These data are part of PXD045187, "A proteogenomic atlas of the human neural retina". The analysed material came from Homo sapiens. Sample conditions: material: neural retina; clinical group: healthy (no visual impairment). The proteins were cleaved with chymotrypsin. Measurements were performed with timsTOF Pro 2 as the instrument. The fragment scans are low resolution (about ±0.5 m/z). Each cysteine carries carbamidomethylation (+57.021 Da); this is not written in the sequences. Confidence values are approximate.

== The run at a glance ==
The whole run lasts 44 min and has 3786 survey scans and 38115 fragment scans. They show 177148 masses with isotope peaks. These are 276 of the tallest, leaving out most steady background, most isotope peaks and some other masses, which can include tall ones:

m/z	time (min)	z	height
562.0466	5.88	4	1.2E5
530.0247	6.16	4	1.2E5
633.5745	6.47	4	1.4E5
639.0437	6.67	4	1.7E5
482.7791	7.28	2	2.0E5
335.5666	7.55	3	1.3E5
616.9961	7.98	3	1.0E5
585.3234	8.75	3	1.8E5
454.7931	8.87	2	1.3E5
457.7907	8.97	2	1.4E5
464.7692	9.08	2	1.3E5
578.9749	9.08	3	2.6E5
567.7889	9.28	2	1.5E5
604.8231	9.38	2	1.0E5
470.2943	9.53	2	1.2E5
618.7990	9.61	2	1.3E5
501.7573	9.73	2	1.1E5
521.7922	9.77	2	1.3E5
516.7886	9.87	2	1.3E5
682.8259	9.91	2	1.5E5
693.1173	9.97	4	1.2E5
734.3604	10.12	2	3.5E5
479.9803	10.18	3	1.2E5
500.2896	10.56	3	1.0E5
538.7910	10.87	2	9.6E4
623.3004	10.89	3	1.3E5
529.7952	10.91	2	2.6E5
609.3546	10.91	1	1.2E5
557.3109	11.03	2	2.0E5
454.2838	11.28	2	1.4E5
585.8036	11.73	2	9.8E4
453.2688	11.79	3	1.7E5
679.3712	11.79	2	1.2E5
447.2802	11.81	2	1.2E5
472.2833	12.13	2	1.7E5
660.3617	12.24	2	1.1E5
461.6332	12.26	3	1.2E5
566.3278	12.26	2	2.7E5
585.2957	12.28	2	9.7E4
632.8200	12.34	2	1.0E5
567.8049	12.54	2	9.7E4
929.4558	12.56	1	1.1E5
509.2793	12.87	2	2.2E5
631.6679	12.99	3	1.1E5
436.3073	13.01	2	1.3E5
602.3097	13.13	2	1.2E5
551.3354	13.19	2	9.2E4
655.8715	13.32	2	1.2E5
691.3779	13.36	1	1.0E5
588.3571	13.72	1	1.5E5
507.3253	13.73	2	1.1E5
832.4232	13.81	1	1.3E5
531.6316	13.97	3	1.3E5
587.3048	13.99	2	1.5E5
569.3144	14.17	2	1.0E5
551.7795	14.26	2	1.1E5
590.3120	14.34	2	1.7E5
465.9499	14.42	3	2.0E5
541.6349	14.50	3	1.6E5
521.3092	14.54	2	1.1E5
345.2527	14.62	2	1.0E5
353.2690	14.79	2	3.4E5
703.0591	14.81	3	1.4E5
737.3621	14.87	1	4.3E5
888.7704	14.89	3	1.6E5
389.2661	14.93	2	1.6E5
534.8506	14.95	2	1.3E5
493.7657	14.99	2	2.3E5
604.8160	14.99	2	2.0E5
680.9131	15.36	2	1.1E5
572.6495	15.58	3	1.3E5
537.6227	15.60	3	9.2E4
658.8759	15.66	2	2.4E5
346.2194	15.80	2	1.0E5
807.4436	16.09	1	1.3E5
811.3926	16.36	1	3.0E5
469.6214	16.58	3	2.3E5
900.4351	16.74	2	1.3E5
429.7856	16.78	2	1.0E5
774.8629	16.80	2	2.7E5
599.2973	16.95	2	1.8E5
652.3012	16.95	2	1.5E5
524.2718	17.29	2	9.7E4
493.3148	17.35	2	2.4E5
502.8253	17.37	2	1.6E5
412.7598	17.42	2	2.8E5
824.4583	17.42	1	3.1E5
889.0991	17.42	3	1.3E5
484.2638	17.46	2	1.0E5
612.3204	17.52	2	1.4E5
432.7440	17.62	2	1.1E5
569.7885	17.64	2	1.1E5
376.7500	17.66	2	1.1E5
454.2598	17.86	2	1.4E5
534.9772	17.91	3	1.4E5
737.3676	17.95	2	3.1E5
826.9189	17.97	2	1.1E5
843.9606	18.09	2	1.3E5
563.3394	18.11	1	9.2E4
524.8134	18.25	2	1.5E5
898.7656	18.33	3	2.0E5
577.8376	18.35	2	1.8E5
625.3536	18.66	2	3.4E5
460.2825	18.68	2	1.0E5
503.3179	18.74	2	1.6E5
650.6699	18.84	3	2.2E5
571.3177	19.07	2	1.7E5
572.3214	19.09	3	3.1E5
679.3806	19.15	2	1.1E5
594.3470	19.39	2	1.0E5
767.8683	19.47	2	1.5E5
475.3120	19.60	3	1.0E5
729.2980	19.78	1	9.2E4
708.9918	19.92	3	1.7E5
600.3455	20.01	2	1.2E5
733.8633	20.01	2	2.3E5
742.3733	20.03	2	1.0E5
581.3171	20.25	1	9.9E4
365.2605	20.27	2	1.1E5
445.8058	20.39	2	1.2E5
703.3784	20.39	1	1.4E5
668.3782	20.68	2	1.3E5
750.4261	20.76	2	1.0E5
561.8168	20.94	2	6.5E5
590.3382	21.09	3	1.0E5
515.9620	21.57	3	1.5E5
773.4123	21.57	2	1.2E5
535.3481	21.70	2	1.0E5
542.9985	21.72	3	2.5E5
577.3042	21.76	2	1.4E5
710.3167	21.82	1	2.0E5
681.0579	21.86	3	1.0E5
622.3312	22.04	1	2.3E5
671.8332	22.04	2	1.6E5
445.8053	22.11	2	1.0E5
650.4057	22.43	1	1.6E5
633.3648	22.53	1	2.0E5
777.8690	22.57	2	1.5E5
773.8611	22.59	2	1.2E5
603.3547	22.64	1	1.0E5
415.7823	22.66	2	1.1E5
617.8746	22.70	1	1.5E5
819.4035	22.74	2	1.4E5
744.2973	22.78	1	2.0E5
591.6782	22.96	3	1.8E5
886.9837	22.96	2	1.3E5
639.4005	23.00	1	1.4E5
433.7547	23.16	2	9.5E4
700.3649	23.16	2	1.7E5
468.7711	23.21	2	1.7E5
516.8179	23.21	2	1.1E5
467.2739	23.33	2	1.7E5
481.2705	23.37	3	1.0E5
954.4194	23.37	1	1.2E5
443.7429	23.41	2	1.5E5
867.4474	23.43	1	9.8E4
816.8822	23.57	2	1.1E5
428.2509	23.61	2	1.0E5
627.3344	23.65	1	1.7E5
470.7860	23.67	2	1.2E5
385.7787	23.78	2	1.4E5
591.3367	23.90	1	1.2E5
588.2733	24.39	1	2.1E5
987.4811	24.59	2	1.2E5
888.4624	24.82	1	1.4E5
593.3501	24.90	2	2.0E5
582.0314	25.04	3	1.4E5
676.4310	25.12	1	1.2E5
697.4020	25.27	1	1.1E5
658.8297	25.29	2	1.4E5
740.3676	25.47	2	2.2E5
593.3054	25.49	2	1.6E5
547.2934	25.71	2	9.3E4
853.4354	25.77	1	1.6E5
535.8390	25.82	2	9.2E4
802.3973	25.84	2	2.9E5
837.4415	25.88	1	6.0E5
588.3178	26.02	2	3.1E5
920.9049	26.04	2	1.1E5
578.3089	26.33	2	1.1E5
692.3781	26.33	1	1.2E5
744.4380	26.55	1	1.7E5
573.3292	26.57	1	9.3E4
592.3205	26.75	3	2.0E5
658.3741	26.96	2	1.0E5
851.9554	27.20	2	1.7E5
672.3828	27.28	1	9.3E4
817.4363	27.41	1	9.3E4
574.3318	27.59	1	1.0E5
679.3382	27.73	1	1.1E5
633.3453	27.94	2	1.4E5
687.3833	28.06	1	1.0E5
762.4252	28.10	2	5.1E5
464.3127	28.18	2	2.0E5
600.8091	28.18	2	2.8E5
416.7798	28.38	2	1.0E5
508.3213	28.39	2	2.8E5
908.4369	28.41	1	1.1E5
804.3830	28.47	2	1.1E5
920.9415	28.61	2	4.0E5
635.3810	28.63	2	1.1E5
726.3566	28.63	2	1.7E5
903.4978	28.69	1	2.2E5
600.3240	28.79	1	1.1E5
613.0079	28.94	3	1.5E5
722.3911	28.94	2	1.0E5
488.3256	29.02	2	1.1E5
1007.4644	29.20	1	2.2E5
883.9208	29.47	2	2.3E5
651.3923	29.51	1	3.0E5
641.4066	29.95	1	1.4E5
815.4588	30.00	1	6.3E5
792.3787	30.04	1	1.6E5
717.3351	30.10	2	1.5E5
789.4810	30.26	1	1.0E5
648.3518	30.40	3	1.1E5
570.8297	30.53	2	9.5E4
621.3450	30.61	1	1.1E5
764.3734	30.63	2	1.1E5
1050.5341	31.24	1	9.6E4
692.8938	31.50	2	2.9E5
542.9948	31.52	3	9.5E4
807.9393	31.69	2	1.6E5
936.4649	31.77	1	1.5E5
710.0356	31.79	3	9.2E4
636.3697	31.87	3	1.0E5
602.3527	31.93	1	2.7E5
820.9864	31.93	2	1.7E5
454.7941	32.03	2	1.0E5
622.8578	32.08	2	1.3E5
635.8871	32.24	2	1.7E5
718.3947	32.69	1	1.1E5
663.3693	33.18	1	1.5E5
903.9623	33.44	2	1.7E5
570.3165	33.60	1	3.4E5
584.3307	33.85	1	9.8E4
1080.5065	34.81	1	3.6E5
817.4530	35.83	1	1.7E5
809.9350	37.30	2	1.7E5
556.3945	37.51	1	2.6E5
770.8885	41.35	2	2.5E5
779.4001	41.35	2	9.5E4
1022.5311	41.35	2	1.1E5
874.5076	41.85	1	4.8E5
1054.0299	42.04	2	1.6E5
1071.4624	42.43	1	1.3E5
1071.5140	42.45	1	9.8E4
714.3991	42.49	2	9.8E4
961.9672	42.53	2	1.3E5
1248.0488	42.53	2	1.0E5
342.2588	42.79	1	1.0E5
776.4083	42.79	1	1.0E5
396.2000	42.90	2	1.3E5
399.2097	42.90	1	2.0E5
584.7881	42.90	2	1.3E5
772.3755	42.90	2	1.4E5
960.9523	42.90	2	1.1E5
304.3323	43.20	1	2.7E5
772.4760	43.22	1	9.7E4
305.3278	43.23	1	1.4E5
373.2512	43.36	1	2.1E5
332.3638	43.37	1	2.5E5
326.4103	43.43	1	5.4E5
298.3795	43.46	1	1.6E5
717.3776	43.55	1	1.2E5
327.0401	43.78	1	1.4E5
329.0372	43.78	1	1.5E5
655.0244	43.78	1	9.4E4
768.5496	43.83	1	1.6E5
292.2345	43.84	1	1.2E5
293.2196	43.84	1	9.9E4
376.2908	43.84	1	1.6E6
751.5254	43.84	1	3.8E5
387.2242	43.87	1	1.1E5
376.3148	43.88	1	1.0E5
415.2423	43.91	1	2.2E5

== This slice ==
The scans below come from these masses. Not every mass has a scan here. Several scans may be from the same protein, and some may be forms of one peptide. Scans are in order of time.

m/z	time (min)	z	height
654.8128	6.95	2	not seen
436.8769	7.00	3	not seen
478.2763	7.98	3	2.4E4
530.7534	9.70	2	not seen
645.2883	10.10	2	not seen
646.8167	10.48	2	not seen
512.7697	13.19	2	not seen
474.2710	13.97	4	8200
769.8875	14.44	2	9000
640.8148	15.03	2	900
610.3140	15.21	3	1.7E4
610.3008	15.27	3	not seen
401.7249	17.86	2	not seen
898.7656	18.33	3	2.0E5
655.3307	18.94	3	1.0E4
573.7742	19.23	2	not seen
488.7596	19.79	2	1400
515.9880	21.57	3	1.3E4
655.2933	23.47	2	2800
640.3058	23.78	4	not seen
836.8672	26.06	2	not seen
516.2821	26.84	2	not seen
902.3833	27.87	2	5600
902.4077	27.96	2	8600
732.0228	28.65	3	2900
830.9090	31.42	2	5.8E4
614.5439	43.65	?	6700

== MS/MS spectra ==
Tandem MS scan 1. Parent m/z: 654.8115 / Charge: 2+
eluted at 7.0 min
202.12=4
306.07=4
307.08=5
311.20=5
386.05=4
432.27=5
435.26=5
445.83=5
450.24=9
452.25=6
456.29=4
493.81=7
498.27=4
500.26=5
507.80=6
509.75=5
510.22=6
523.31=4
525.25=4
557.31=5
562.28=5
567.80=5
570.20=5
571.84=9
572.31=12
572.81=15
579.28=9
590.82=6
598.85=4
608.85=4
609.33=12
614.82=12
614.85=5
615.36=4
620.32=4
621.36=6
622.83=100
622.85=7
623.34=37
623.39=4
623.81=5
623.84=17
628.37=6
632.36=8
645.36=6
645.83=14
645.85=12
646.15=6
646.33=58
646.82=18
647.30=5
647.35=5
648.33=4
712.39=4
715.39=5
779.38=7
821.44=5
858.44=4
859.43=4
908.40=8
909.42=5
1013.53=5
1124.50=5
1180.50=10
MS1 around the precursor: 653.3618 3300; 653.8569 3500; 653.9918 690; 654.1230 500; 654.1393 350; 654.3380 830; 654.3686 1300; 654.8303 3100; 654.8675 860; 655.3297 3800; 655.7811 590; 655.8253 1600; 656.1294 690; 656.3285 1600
Peptide: KGTNESLERQM(ox)
Confidence in the match: 0.99
Alternative assignments: nothing close
Marked peaks:
* 450.24 = y3
* 579.28 = y4
* 779.38 = y6
* 908.40 = y7
* 1180.50 = y10
* 590.82 = y10²⁺
* 859.43 = b8
* 572.31 = b10²⁺
* 432.27 = y3-H2O
* 712.39 = b7-H2O
* 645.83 = p-H2O²⁺
* 909.42 = y7 isotope

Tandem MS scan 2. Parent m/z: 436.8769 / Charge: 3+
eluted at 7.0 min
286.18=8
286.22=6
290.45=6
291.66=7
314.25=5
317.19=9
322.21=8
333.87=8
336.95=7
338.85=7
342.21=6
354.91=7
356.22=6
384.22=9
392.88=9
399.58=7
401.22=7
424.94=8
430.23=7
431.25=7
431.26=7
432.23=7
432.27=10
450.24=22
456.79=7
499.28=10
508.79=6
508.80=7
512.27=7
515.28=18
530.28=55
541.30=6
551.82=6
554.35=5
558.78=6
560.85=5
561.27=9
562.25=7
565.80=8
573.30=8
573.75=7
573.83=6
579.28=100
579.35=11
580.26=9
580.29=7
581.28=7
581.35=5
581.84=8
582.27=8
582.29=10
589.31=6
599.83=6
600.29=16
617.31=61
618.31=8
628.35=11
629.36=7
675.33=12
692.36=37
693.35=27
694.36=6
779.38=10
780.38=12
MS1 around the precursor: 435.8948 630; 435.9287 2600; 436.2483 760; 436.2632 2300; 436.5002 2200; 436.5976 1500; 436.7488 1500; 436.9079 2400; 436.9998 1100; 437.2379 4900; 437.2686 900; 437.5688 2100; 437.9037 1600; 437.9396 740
The same neutral mass as scan 1, at another charge and at about the same time. Shared peaks include that scan's y3, y4 and y6.
Peptide: KGTNESLERQM(ox)
Confidence in the match: 0.99
Alternative assignments: nothing close
Marked peaks:
* 450.24 = y3
* 579.28 = y4
* 692.36 = y5
* 779.38 = y6
* 401.22 = b4
* 530.28 = b5
* 617.31 = b6
* 432.27 = y3-H2O
* 561.27 = y4-H2O
* 675.33 = y5-NH3
* 384.22 = b4-NH3
* 600.29 = b6-NH3
* 499.28 = b9-H2O²⁺
* 618.31 = b6 isotope

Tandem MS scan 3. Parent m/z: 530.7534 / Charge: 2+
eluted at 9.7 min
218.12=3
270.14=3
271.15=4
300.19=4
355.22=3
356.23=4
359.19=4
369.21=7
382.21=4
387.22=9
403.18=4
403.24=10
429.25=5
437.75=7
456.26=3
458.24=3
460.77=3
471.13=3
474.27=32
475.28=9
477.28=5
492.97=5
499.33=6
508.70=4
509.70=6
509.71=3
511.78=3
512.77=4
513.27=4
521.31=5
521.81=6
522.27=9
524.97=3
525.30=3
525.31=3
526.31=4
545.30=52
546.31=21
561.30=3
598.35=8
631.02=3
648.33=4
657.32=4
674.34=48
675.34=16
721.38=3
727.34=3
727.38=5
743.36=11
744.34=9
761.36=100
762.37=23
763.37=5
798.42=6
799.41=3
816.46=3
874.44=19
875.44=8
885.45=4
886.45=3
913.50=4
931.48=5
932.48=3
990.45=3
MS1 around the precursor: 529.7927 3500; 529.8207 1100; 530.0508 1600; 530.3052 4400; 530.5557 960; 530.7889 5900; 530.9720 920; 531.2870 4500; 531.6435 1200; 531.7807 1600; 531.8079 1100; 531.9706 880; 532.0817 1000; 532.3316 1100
Peptide: ADLSEAANRN
Confidence in the match: 0.99
Alternative assignments: nothing close
Marked peaks:
* 403.24 = y3
* 474.27 = y4
* 545.30 = y5
* 674.34 = y6
* 761.36 = y7
* 874.44 = y8
* 437.75 = y8²⁺
* 300.19 = b3
* 387.22 = b4
* 271.15 = y2-H2O
* 456.26 = y4-H2O
* 657.32 = y6-NH3
* 743.36 = y7-H2O
* 369.21 = b4-H2O
* 359.19 = a4
* 475.28 = y4 isotope
* 546.31 = y5 isotope
* 675.34 = y6 isotope
* 762.37 = y7 isotope
* 875.44 = y8 isotope

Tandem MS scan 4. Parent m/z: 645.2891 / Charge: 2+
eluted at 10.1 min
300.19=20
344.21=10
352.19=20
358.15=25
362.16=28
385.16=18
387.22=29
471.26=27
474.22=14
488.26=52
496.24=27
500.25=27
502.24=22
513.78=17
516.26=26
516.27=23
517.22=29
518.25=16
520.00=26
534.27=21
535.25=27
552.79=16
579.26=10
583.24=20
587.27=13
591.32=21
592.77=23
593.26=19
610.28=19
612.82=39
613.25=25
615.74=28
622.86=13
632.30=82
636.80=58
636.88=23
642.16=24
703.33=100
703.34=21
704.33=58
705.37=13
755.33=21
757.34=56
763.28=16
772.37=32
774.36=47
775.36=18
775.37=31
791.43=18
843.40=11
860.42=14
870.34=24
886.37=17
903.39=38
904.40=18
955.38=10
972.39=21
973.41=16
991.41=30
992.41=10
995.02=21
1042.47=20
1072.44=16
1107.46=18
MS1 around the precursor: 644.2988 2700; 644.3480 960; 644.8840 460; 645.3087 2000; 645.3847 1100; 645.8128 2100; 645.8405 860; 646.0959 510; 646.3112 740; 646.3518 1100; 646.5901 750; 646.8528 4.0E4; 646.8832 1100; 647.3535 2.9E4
Against scan 3, the neutral mass is about 229.07 Da heavier. Recurring here: that scan's b3 and b4. Shifted by that mass: that scan's y3 to 632.30 (y5 here), y4 to 703.33 (y6 here), y5 to 774.36 (y7 here), y6 to 903.39 (y8 here).
Peptide: ADLSEAANRNND
Confidence in the match: 0.99
Alternative assignments: nothing close
Marked peaks:
* 362.16 = y3
* 518.25 = y4
* 632.30 = y5
* 703.33 = y6
* 352.19 = y6²⁺
* 774.36 = y7
* 903.39 = y8
* 300.19 = b3
* 387.22 = b4
* 516.26 = b5
* 587.27 = b6
* 772.37 = b8
* 1042.47 = b10
* 500.25 = y4-H2O
* 757.34 = y7-NH3
* 886.37 = y8-NH3
* 972.39 = y9-H2O
* 755.33 = b8-NH3
* 488.26 = a5
* 775.36 = y7 isotope
* 904.40 = y8 isotope

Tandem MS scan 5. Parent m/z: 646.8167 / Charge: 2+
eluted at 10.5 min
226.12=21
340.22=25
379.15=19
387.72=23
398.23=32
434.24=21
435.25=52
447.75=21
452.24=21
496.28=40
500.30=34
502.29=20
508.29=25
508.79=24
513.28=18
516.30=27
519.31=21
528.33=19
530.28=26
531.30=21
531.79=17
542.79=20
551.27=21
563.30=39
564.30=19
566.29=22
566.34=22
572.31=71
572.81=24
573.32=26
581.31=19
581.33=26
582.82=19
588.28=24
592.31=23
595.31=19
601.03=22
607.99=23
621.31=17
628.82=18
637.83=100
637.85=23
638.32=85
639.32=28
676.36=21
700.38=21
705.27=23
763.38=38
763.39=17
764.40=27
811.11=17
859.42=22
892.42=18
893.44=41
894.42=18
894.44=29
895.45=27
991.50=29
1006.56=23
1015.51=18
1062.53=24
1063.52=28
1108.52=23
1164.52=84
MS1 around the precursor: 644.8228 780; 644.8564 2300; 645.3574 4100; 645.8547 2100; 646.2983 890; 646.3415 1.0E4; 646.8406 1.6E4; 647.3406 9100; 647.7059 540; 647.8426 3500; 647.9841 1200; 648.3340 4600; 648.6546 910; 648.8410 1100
Relative to scan 1, the neutral mass is about 15.99 Da lighter. Recurring here: that scan's b8 and b10²⁺. Shifted by that mass: scan 1's y3 to 434.24, y4 to 563.30, y6 to 763.38, y7 to 892.42, y10 to 1164.52.
Peptide: KGTNESLERQM
Confidence in the match: 0.99
Alternative assignments: nothing close
Marked peaks:
* 434.24 = y3
* 563.30 = y4
* 676.36 = y5
* 763.38 = y6
* 892.42 = y7
* 1006.56 = y8
* 1164.52 = y10
* 582.82 = y10²⁺
* 530.28 = b5
* 859.42 = b8
* 1015.51 = b9
* 572.31 = b10²⁺
* 513.28 = b5-NH3
* 637.83 = p-H2O²⁺
* 564.30 = y4 isotope

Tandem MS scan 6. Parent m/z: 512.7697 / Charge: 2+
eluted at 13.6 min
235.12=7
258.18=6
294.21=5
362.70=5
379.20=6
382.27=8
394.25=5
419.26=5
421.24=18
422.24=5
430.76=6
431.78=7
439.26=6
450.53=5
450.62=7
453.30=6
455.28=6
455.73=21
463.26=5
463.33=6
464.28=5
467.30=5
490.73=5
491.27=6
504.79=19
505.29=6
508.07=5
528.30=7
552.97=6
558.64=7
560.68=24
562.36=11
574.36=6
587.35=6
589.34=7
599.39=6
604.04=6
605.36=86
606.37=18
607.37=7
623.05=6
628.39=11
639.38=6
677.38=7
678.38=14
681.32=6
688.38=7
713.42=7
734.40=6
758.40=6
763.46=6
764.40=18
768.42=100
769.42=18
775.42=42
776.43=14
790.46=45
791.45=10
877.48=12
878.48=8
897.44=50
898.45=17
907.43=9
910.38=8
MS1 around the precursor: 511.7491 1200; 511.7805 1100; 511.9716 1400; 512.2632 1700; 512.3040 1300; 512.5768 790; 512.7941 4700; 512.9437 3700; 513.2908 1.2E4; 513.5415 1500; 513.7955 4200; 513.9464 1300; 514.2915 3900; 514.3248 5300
Peptide: KSKFADLSE
Confidence in the match: 0.85
Alternative assignments: nothing close
Marked peaks:
* 235.12 = y2
* 681.32 = y6
* 491.27 = b4
* 562.36 = b5
* 677.38 = b6
* 790.46 = b7
* 877.48 = b8
* 791.45 = b7 isotope
* 878.48 = b8 isotope

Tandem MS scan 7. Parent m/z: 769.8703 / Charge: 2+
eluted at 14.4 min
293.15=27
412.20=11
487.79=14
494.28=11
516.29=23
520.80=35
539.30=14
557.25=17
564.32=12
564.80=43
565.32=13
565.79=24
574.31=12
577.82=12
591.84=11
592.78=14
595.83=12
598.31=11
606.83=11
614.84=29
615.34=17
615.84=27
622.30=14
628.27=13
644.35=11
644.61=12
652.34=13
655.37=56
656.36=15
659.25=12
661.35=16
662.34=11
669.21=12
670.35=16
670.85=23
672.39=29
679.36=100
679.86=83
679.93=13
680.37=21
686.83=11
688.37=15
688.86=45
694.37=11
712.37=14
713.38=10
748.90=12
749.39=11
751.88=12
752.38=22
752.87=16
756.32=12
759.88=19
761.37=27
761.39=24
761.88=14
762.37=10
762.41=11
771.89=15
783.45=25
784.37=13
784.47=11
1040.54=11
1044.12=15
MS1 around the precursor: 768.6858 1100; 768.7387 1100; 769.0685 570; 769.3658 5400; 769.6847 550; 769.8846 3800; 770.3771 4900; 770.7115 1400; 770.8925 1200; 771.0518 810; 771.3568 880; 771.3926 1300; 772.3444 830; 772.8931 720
Peptide: DALRQAKQESTEY
Confidence in the match: 0.99
Alternative assignments: nothing close
Marked peaks:
* 412.20 = y3
* 628.27 = y5
* 756.32 = y6
* 655.37 = b6
* 783.45 = b7
* 1040.54 = b9
* 520.80 = b9²⁺
* 679.36 = b12²⁺
* 293.15 = y2-H2O
* 656.36 = b6 isotope
* 784.37 = b7 isotope

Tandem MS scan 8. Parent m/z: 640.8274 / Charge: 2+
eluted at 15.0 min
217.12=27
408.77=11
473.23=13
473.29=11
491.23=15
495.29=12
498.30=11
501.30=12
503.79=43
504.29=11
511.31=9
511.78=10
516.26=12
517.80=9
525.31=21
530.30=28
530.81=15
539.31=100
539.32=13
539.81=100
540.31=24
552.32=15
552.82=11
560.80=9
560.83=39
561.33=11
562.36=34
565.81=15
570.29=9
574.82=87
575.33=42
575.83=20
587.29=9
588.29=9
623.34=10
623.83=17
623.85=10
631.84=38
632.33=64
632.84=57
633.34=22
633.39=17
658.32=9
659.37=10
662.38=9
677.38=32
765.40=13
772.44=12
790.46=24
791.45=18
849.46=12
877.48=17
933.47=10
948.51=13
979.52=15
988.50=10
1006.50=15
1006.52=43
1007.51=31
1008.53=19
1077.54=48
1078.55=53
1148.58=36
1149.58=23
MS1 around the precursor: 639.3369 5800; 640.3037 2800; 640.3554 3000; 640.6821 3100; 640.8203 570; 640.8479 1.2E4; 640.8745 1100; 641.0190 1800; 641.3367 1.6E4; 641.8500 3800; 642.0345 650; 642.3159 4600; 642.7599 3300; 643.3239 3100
Relative to scan 6, this peptide measures about 256.12 Da heavier. Recurring here: that scan's b5, b6 and b8.
Peptide: KSKFADLSEAAN
Confidence in the match: 0.99
Alternative assignments: nothing close
Marked peaks:
* 562.36 = b5
* 677.38 = b6
* 877.48 = b8
* 1006.52 = b9
* 503.79 = b9²⁺
* 1077.54 = b10
* 539.31 = b10²⁺
* 1148.58 = b11
* 574.82 = b11²⁺
* 587.29 = y6-NH3
* 473.29 = b4-H2O
* 659.37 = b6-H2O
* 772.44 = b7-H2O
* 988.50 = b9-H2O
* 849.46 = a8
* 491.23 = y5 or b4
* 790.46 = b7 or y8
* 631.84 = p-H2O²⁺
* 1007.51 = b9 isotope
* 1149.58 = b11 isotope

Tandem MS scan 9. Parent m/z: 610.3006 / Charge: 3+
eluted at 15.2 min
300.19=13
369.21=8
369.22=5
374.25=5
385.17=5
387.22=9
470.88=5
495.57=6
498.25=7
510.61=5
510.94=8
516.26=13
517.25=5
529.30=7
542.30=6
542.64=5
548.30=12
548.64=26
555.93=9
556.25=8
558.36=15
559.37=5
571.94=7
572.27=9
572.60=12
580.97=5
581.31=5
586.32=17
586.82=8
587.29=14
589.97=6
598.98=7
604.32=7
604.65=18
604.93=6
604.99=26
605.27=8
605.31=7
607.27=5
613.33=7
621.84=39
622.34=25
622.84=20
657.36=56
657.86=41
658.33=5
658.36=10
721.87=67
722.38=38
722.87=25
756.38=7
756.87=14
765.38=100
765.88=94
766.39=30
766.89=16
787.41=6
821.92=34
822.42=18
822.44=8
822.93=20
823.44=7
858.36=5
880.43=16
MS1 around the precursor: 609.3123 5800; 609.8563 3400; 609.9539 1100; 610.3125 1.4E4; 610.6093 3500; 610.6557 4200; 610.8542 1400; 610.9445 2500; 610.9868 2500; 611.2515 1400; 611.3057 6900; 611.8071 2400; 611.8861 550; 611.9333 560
Against scan 4, the neutral mass is about 539.32 Da heavier. Shared peaks include that scan's b3, b4 and b5. Moved by the same mass, divided by the ion's charge: that scan's y6²⁺ to 621.84 (y11²⁺ here).
Peptide: ADLSEAANRNNDALRQA
Confidence in the match: 0.99
Alternative assignments: nothing close
Marked peaks:
* 374.25 = y3
* 558.36 = y5
* 787.41 = y7
* 529.30 = y9²⁺
* 586.32 = y10²⁺
* 621.84 = y11²⁺
* 657.36 = y12²⁺
* 721.87 = y13²⁺
* 765.38 = y14²⁺
* 821.92 = y15²⁺
* 548.64 = y15³⁺
* 300.19 = b3
* 387.22 = b4
* 516.26 = b5
* 369.21 = b4-H2O
* 498.25 = b5-H2O
* 604.65 = p-H2O³⁺
* 517.25 = b5 isotope
* 559.37 = y5 isotope

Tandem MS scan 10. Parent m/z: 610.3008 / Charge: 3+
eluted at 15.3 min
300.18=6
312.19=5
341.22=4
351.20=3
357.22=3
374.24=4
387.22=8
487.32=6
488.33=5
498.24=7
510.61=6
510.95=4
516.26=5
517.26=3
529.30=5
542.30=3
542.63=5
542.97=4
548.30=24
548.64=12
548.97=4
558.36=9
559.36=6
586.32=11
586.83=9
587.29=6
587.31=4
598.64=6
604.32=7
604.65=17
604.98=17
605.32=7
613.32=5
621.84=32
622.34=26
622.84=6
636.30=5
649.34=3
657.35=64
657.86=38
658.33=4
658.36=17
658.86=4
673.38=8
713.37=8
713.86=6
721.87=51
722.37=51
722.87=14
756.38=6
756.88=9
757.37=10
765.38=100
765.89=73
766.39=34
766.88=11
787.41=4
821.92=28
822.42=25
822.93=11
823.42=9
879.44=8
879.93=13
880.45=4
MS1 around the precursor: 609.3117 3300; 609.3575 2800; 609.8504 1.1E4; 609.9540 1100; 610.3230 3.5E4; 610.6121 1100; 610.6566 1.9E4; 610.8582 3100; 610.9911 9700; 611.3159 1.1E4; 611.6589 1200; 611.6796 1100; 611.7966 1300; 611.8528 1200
The same precursor as scan 9 and at about the same time. Shared peaks include scan 9's y9²⁺, y10²⁺, y11²⁺, y12²⁺, y13²⁺, y14²⁺, y15²⁺ and y15³⁺.
Peptide: ADLSEAANRNNDALRQA
Confidence in the match: 0.99
Alternative assignments: nothing close
Marked peaks:
* 558.36 = y5
* 673.38 = y6
* 529.30 = y9²⁺
* 586.32 = y10²⁺
* 621.84 = y11²⁺
* 657.35 = y12²⁺
* 721.87 = y13²⁺
* 765.38 = y14²⁺
* 821.92 = y15²⁺
* 548.30 = y15³⁺
* 879.44 = y16²⁺
* 636.30 = b12²⁺

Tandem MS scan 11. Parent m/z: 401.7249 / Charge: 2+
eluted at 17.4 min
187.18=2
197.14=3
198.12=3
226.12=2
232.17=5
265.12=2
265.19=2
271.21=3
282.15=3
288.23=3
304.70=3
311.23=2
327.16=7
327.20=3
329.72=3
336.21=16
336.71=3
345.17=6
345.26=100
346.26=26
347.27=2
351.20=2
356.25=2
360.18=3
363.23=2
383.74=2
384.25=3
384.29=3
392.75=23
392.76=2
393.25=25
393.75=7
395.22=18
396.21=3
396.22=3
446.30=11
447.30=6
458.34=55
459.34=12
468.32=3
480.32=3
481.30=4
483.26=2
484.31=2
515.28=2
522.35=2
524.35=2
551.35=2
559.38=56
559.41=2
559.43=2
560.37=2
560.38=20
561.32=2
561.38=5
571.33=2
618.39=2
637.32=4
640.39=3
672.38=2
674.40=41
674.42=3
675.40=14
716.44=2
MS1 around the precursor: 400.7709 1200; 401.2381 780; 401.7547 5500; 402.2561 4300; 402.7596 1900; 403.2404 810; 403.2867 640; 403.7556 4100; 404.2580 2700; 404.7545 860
Peptide: QDTIGRL
Confidence in the match: 0.99
Alternative assignments: nothing close
Marked peaks:
* 288.23 = y2
* 345.26 = y3
* 458.34 = y4
* 559.38 = y5
* 674.40 = y6
* 515.28 = b5
* 336.21 = b6²⁺
* 226.12 = b2-H2O
* 392.75 = p-H2O²⁺
* 459.34 = y4 isotope

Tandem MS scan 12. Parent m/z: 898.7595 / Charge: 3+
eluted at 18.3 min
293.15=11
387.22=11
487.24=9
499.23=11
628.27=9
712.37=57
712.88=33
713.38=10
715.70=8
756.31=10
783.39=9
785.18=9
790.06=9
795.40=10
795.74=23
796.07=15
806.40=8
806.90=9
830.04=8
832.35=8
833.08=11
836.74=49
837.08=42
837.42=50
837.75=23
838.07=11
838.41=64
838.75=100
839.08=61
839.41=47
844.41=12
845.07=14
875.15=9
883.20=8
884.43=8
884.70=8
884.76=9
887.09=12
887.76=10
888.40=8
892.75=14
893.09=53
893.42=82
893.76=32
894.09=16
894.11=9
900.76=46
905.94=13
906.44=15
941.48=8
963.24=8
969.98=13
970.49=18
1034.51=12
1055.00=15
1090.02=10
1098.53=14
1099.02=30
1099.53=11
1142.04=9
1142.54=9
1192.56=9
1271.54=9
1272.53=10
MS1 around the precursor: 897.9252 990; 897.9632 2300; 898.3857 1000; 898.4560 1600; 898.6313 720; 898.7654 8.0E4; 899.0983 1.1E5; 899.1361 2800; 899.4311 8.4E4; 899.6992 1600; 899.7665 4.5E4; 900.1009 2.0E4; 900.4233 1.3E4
Relative to scan 9, the neutral mass is about 865.38 Da heavier. Recurring here: scan 9's b4. Moved by the same mass, divided by the ion's charge: that scan's y11²⁺ to 1055.00 (y18²⁺ here), y15³⁺ to 836.74 (y22³⁺ here).
Peptide: ADLSEAANRNNDALRQAKQESTEY
Confidence in the match: 0.90
Alternative assignments: nothing close
Marked peaks:
* 499.23 = y4
* 628.27 = y5
* 756.31 = y6
* 884.43 = y7
* 712.37 = y12²⁺
* 1055.00 = y18²⁺
* 836.74 = y22³⁺
* 387.22 = b4
* 1271.54 = b12
* 806.40 = b15²⁺
* 906.44 = b17²⁺
* 970.49 = b18²⁺
* 1034.51 = b19²⁺
* 1099.02 = b20²⁺
* 1142.04 = b21²⁺
* 1192.56 = b22²⁺
* 795.74 = b22³⁺
* 838.75 = b23³⁺
* 293.15 = y2-H2O
* 875.15 = y15-H2O²⁺ or y23³⁺
* 893.09 = p-H2O³⁺

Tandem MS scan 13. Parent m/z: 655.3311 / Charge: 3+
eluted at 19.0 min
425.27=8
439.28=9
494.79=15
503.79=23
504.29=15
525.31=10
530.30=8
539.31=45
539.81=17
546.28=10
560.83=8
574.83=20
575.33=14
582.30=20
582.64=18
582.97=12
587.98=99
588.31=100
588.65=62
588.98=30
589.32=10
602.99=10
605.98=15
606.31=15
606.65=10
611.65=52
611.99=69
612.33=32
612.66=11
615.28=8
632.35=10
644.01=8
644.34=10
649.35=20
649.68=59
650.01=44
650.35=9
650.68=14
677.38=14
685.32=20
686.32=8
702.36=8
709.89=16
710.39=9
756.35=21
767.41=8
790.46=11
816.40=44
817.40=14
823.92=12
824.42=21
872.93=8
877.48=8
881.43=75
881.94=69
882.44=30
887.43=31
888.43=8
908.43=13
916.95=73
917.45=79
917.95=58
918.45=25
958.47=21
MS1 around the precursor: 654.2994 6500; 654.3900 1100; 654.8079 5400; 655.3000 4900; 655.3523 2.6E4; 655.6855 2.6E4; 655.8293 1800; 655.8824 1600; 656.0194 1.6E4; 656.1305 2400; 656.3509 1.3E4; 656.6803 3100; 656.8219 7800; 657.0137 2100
Relative to scan 8, this peptide measures about 683.33 Da heavier. The peaks in common include scan 8's b6, b8, b9²⁺, b10²⁺ and b11²⁺.
Peptide: KSKFADLSEAANRNNDAL
Confidence in the match: 0.99
Alternative assignments: nothing close
Marked peaks:
* 546.28 = y5
* 702.36 = y6
* 816.40 = y7
* 887.43 = y8
* 958.47 = y9
* 587.98 = y11²⁺
* 644.34 = y12²⁺
* 677.38 = b6
* 790.46 = b7
* 877.48 = b8
* 439.28 = b8²⁺
* 503.79 = b9²⁺
* 539.31 = b10²⁺
* 574.83 = b11²⁺
* 709.89 = b13²⁺
* 823.92 = b15²⁺
* 881.43 = b16²⁺
* 916.95 = b17²⁺
* 649.68 = p-H2O³⁺
* 817.40 = y7 isotope
* 888.43 = y8 isotope

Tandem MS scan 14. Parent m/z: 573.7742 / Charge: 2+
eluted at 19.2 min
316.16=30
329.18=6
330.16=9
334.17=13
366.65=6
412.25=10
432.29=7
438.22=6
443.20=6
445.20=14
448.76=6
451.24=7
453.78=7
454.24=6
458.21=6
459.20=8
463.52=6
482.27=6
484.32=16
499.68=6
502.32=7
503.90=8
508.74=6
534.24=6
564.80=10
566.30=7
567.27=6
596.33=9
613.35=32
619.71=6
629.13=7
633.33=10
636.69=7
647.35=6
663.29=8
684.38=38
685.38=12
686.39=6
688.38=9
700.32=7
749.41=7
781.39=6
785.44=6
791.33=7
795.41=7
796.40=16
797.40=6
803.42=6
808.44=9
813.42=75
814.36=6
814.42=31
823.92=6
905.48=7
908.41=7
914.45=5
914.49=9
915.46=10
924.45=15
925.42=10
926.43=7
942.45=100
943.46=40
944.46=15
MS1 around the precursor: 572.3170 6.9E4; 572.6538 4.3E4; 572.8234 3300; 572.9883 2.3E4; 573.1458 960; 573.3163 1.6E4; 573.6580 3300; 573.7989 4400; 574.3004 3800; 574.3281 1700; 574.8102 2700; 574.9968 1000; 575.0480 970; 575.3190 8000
Peptide: KNLQEAEEW
Confidence in the match: 0.99
Alternative assignments: nothing close
Marked peaks:
* 334.17 = y2
* 534.24 = y4
* 663.29 = y5
* 791.33 = y6
* 484.32 = b4
* 613.35 = b5
* 684.38 = b6
* 813.42 = b7
* 942.45 = b8
* 316.16 = y2-H2O
* 445.20 = y3-H2O
* 596.33 = b5-NH3
* 795.41 = b7-H2O
* 796.40 = b7-NH3
* 924.45 = b8-H2O
* 785.44 = a7
* 914.49 = a8
* 564.80 = p-H2O²⁺
* 685.38 = b6 isotope
* 797.40 = b7-NH3 isotope
* 814.36 = b7 isotope
* 943.46 = b8 isotope

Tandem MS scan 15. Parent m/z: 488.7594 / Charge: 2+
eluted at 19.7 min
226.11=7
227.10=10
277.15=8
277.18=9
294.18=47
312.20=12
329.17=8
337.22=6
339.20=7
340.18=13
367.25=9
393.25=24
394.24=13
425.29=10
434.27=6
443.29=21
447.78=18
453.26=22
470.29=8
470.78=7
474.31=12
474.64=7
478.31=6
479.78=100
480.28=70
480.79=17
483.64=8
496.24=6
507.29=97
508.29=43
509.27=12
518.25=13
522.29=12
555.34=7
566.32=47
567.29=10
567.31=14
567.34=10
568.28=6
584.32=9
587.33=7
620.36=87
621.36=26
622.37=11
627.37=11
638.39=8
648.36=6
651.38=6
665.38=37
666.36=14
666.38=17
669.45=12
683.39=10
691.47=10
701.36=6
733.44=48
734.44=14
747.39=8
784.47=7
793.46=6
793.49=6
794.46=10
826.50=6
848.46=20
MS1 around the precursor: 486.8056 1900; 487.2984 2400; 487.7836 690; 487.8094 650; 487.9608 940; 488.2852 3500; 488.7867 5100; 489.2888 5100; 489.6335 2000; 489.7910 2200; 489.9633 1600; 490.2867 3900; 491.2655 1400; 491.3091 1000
Peptide: QDLLNVKM(ox)
Confidence in the match: 0.99
Alternative assignments: nothing close
Marked peaks:
* 294.18 = y2
* 393.25 = y3
* 507.29 = y4
* 620.36 = y5
* 733.44 = y6
* 367.25 = y6²⁺
* 848.46 = y7
* 470.29 = b4
* 584.32 = b5
* 683.39 = b6
* 277.18 = y2-NH3
* 226.11 = b2-H2O
* 227.10 = b2-NH3
* 339.20 = b3-H2O
* 340.18 = b3-NH3
* 453.26 = b4-NH3
* 566.32 = b5-H2O
* 665.38 = b6-H2O
* 793.46 = b7-H2O
* 794.46 = b7-NH3
* 329.17 = a3
* 479.78 = p-H2O²⁺
* 508.29 = y4 isotope
* 621.36 = y5 isotope
* 734.44 = y6 isotope

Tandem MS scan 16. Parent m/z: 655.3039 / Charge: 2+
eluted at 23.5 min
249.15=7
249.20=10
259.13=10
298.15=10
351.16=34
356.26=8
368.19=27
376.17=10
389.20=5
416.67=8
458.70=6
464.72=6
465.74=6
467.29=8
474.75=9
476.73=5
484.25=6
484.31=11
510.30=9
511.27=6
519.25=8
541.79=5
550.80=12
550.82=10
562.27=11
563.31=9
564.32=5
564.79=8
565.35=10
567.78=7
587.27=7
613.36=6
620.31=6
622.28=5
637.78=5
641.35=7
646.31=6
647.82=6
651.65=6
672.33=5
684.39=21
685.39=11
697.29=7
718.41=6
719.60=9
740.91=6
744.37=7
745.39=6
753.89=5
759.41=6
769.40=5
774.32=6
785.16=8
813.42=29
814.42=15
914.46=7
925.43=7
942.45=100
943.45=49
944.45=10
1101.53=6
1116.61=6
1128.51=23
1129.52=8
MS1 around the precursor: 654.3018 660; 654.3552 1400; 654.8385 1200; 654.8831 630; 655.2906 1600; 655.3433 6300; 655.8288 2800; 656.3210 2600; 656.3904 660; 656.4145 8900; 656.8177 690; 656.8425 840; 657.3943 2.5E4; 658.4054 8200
Against scan 14, this peptide measures about 163.06 Da heavier. Recurring here: that scan's b4, b5, b6, b7 and b8. Shifted by that mass: that scan's y4 to 697.29 (y5 here).
Peptide: KNLQEAEEWY
Confidence in the match: 0.99
Alternative assignments: nothing close
Marked peaks:
* 368.19 = y2
* 697.29 = y5
* 356.26 = b3
* 484.31 = b4
* 613.36 = b5
* 684.39 = b6
* 813.42 = b7
* 942.45 = b8
* 1128.51 = b9
* 564.79 = b9²⁺
* 351.16 = y2-NH3
* 467.29 = b4-NH3
* 925.43 = b8-NH3
* 914.46 = a8
* 646.31 = p-H2O²⁺
* 685.39 = b6 isotope
* 814.42 = b7 isotope
* 943.45 = b8 isotope
* 1129.52 = b9 isotope

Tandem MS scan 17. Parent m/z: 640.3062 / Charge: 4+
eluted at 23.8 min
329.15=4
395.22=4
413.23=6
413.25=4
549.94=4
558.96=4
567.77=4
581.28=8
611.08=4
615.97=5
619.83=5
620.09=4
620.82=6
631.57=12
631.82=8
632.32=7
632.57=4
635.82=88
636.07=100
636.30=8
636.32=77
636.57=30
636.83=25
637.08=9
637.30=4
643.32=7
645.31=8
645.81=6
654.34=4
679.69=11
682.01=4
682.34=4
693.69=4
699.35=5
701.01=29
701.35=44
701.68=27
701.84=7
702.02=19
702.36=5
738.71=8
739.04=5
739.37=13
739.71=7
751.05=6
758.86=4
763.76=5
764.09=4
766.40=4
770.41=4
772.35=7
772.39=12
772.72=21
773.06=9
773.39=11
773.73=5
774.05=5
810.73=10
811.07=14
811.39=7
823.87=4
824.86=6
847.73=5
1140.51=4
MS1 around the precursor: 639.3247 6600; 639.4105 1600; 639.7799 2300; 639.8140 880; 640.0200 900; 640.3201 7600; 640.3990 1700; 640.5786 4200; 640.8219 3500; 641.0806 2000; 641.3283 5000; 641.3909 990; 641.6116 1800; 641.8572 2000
Peptide: QDTIGRLQDEIQNM(ox)KEEMARH
Confidence in the match: 0.90
Alternative assignments: QDTIGRLQDEIQNMKEEM(ox)ARH, probability 0.05
Positional isomers that this scan does not fully resolve.
Marked peaks for the first candidate:
* 643.32 = y5
* 772.39 = y6
* 645.31 = y10²⁺
* 823.87 = y13²⁺
* 701.35 = y17³⁺
* 811.07 = y20³⁺
* 699.35 = b12²⁺
* 654.34 = b6-NH3
* 636.07 = p-H2O⁴⁺

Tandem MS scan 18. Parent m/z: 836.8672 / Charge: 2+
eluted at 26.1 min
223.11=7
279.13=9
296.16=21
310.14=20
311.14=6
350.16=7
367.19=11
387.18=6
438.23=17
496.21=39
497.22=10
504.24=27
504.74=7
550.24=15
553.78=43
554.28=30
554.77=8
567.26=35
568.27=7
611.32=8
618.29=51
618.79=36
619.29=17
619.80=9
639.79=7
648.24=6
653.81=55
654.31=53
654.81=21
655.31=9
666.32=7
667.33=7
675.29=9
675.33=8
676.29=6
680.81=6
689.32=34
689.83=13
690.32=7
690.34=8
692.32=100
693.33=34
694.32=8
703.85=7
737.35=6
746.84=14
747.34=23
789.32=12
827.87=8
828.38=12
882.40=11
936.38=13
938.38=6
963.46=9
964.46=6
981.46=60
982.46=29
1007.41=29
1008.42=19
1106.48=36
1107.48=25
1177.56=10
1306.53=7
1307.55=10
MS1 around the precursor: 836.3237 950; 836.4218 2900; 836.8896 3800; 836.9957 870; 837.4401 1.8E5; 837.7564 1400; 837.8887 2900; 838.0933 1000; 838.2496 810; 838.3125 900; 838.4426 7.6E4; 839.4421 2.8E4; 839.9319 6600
Peptide: REMEENFAVEAANY
Confidence in the match: 0.99
Alternative assignments: nothing close
Marked peaks:
* 296.16 = y2
* 367.19 = y3
* 438.23 = y4
* 567.26 = y5
* 666.32 = y6
* 737.35 = y7
* 675.29 = b5
* 789.32 = b6
* 936.38 = b7
* 1007.41 = b8
* 504.24 = b8²⁺
* 1106.48 = b9
* 553.78 = b9²⁺
* 618.29 = b10²⁺
* 1306.53 = b11
* 653.81 = b11²⁺
* 689.32 = b12²⁺
* 279.13 = y2-NH3
* 350.16 = y3-NH3
* 550.24 = y5-NH3
* 648.24 = y6-H2O
* 981.46 = y9-NH3
* 827.87 = p-H2O²⁺
* 568.27 = y5 isotope
* 982.46 = y9-NH3 isotope
* 1008.42 = b8 isotope
* 1107.48 = b9 isotope

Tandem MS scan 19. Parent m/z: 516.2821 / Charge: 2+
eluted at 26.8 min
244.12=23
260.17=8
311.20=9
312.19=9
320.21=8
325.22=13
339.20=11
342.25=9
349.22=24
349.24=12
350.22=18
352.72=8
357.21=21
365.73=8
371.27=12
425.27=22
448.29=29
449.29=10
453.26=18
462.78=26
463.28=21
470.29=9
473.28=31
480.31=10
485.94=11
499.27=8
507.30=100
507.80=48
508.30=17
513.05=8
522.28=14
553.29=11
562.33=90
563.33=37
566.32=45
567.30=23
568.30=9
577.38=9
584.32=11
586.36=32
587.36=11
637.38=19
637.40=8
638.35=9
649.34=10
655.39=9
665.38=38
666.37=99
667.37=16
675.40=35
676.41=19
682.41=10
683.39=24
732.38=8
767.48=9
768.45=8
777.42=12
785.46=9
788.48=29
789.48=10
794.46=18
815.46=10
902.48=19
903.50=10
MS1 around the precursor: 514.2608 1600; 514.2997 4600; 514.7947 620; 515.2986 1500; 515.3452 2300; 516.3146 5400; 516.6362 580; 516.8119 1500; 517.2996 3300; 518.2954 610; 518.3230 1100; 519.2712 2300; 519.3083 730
Against scan 15, this peptide measures about 55.05 Da heavier. Recurring here: scan 15's b4, b5 and b6. Shifted by that mass: that scan's y2 to 349.22 (y3 here), y3 to 448.29 (y4 here), y4 to 562.33 (y5 here), y5 to 675.40 (y6 here), y6 to 788.48 (y7 here).
Peptide: QDLLNVKMA
Confidence in the match: 0.99
Alternative assignments: nothing close
Marked peaks:
* 349.22 = y3
* 448.29 = y4
* 562.33 = y5
* 675.40 = y6
* 788.48 = y7
* 903.50 = y8
* 244.12 = b2
* 357.21 = b3
* 470.29 = b4
* 584.32 = b5
* 683.39 = b6
* 339.20 = b3-H2O
* 453.26 = b4-NH3
* 566.32 = b5-H2O
* 665.38 = b6-H2O
* 666.37 = b6-NH3
* 794.46 = b7-NH3
* 507.30 = p-H2O²⁺
* 449.29 = y4 isotope
* 563.33 = y5 isotope
* 667.37 = b6-NH3 isotope
* 676.41 = y6 isotope
* 789.48 = y7 isotope

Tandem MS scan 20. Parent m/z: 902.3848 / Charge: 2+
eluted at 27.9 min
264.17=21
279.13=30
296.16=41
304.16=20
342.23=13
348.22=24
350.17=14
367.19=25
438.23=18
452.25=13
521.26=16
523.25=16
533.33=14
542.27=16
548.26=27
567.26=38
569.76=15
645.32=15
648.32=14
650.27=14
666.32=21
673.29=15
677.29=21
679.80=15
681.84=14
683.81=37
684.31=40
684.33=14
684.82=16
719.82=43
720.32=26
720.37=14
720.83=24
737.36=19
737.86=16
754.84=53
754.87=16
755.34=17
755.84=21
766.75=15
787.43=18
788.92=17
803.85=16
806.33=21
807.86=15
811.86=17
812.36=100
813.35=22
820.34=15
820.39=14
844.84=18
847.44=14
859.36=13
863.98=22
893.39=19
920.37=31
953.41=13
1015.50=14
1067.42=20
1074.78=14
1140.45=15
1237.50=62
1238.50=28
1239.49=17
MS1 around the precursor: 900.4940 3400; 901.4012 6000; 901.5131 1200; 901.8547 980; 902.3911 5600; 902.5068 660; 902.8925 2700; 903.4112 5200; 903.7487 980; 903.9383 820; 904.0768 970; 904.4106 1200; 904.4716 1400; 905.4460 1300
Relative to scan 18, the neutral mass is about 131.04 Da heavier. Shared peaks include that scan's y2, y3, y4, y5, y6 and y7. Shifted by that mass, divided by the ion's charge: that scan's b5 to 806.33 (b6 here), b6 to 920.37 (b7 here), b7 to 1067.42 (b8 here), b9 to 1237.50 (b10 here), b10²⁺ to 683.81 (b11²⁺ here).
Peptide: MREMEENFAVEAANY
Confidence in the match: 0.99
Alternative assignments: nothing close
Marked peaks:
* 296.16 = y2
* 367.19 = y3
* 438.23 = y4
* 567.26 = y5
* 666.32 = y6
* 737.36 = y7
* 548.26 = b4
* 677.29 = b5
* 806.33 = b6
* 920.37 = b7
* 1067.42 = b8
* 1237.50 = b10
* 683.81 = b11²⁺
* 754.84 = b13²⁺
* 279.13 = y2-NH3
* 350.17 = y3-NH3
* 648.32 = y6-H2O
* 720.32 = y7-NH3
* 893.39 = p-H2O²⁺

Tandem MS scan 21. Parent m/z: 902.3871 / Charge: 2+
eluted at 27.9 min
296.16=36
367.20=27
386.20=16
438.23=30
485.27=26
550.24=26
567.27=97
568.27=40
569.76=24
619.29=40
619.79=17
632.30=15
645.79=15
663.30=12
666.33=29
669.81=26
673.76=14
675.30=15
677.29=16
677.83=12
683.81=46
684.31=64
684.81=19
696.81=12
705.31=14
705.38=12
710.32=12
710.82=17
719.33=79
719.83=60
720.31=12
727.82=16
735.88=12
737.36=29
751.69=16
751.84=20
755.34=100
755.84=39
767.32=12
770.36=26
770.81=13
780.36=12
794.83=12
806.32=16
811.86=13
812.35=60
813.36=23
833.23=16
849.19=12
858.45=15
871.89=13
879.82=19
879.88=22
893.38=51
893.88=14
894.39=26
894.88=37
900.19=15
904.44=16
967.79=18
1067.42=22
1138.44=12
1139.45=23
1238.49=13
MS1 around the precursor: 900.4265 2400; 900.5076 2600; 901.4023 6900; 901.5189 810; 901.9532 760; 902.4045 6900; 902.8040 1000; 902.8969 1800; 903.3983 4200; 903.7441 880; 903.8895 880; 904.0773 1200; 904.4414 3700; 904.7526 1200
Same precursor as scan 20 and at about the same time. Recurring here: that scan's b8, b11²⁺, y2, y3, y4, y5, y6 and y7.
Peptide: MREMEENFAVEAANY
Confidence in the match: 0.99
Alternative assignments: nothing close
Marked peaks:
* 296.16 = y2
* 367.20 = y3
* 438.23 = y4
* 567.27 = y5
* 666.33 = y6
* 737.36 = y7
* 677.29 = b5
* 806.32 = b6
* 1067.42 = b8
* 1138.44 = b9
* 619.29 = b10²⁺
* 683.81 = b11²⁺
* 550.24 = y5-NH3
* 719.33 = b12²⁺ or y7-H2O
* 893.38 = p-H2O²⁺
* 568.27 = y5 isotope

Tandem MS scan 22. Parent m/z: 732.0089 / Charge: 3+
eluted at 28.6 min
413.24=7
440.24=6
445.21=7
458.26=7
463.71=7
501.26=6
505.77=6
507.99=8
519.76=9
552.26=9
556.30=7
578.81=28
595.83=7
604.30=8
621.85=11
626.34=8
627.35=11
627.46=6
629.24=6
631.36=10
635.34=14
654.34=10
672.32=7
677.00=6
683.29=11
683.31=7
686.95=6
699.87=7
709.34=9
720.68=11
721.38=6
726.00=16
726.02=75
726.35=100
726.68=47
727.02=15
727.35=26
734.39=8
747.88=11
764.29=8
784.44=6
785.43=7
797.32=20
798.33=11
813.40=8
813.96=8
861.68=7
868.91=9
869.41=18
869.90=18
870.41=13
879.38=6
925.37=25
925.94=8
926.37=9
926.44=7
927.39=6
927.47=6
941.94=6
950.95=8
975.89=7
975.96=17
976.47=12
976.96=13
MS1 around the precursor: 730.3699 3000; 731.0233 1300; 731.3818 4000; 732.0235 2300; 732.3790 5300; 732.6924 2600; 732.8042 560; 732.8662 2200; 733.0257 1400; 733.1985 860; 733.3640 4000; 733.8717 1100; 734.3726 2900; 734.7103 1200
Peptide: QDTIGRLQDEIQNMKEEM(ox)
Confidence in the match: 0.90
Alternative assignments: QDTIGRLQDEIQNM(ox)KEEM, probability 0.10
Positional isomers that this scan does not fully resolve.
Marked peaks for the first candidate:
* 552.26 = y4
* 683.29 = y5
* 797.32 = y6
* 925.37 = y7
* 519.76 = y8²⁺
* 868.91 = y14²⁺
* 925.94 = y15²⁺
* 975.96 = y16²⁺
* 458.26 = b4
* 784.44 = b7
* 578.81 = b10²⁺
* 635.34 = b11²⁺
* 950.95 = b16²⁺
* 440.24 = b4-H2O
* 654.34 = b6-NH3
* 726.35 = p-H2O³⁺
* 798.33 = y6 isotope

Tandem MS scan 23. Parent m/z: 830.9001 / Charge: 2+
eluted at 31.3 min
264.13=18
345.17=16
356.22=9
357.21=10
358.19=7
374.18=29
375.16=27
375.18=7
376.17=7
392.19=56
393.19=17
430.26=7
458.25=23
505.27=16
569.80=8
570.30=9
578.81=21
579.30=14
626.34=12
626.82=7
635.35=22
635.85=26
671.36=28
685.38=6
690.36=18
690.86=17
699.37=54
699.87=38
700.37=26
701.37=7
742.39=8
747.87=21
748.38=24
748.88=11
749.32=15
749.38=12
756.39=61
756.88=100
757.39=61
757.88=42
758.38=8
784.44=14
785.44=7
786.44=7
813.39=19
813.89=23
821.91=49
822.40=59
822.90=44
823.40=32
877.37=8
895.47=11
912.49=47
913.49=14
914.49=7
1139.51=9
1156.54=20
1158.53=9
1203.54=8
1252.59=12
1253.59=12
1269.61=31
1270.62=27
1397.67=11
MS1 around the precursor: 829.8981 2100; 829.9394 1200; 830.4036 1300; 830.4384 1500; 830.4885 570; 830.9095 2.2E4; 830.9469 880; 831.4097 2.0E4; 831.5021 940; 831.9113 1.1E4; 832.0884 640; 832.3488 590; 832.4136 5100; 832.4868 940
Compared with scan 22, this peptide measures about 533.22 Da lighter. Recurring here: scan 22's b4, b7, b10²⁺ and b11²⁺. Moved by the same mass: that scan's y6 to 264.13 (y2 here), y7 to 392.19 (y3 here).
Peptide: QDTIGRLQDEIQNM
Confidence in the match: 0.99
Alternative assignments: nothing close
Marked peaks:
* 264.13 = y2
* 392.19 = y3
* 505.27 = y4
* 749.32 = y6
* 877.37 = y7
* 1203.54 = y10
* 345.17 = b3
* 458.25 = b4
* 671.36 = b6
* 784.44 = b7
* 912.49 = b8
* 1156.54 = b10
* 578.81 = b10²⁺
* 1269.61 = b11
* 635.35 = b11²⁺
* 1397.67 = b12
* 699.37 = b12²⁺
* 756.39 = b13²⁺
* 374.18 = y3-H2O
* 895.47 = b8-NH3
* 1139.51 = b10-NH3
* 569.80 = b10-H2O²⁺
* 1252.59 = b11-NH3
* 430.26 = a4
* 821.91 = p-H2O²⁺
* 393.19 = y3 isotope
* 785.44 = b7 isotope
* 913.49 = b8 isotope
* 1253.59 = b11-NH3 isotope
* 1270.62 = b11 isotope

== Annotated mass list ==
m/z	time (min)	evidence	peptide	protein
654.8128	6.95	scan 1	KGTNESLERQM(ox)	VIM
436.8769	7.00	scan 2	KGTNESLERQM(ox)	VIM
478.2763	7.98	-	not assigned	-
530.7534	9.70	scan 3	ADLSEAANRN	VIM
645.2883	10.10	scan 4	ADLSEAANRNND	VIM
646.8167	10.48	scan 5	KGTNESLERQM	VIM
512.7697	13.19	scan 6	KSKFADLSE	VIM
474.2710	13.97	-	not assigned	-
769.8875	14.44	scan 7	DALRQAKQESTEY	VIM
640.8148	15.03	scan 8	KSKFADLSEAAN	VIM
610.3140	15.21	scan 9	ADLSEAANRNNDALRQA	VIM
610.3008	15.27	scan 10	ADLSEAANRNNDALRQA	VIM
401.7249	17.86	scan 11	QDTIGRL	VIM
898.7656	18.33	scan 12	ADLSEAANRNNDALRQAKQESTEY	VIM
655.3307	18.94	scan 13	KSKFADLSEAANRNNDAL	VIM
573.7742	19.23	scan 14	KNLQEAEEW	VIM (or a close relative)
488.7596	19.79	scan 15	QDLLNVKM(ox)	VIM (or a close relative)
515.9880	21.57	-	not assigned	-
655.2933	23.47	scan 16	KNLQEAEEWY	VIM (or a close relative)
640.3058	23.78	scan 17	QDTIGRLQDEIQNM(ox)KEEMARH (site uncertain)	VIM
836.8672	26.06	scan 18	REMEENFAVEAANY	VIM
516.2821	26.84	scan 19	QDLLNVKMA	VIM (or a close relative)
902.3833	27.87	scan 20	MREMEENFAVEAANY	VIM
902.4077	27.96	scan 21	MREMEENFAVEAANY	VIM
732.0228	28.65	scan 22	QDTIGRLQDEIQNMKEEM(ox) (site uncertain)	VIM
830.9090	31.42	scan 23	QDTIGRLQDEIQNM	VIM
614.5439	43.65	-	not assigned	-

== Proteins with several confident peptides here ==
- Scans 1, 2, 3, 4, 5, 6, 7, 8, 9, 10, 11, 12, 13, 14, 15, 16, 17, 18, 19, 20, 21, 22 and 23: 19 peptides of Vimentin (VIM, P08670). These scans cover residues 282-319, 334-379 and 384-392 of its 466 residues. 4 of the peptides could also come from a close relative.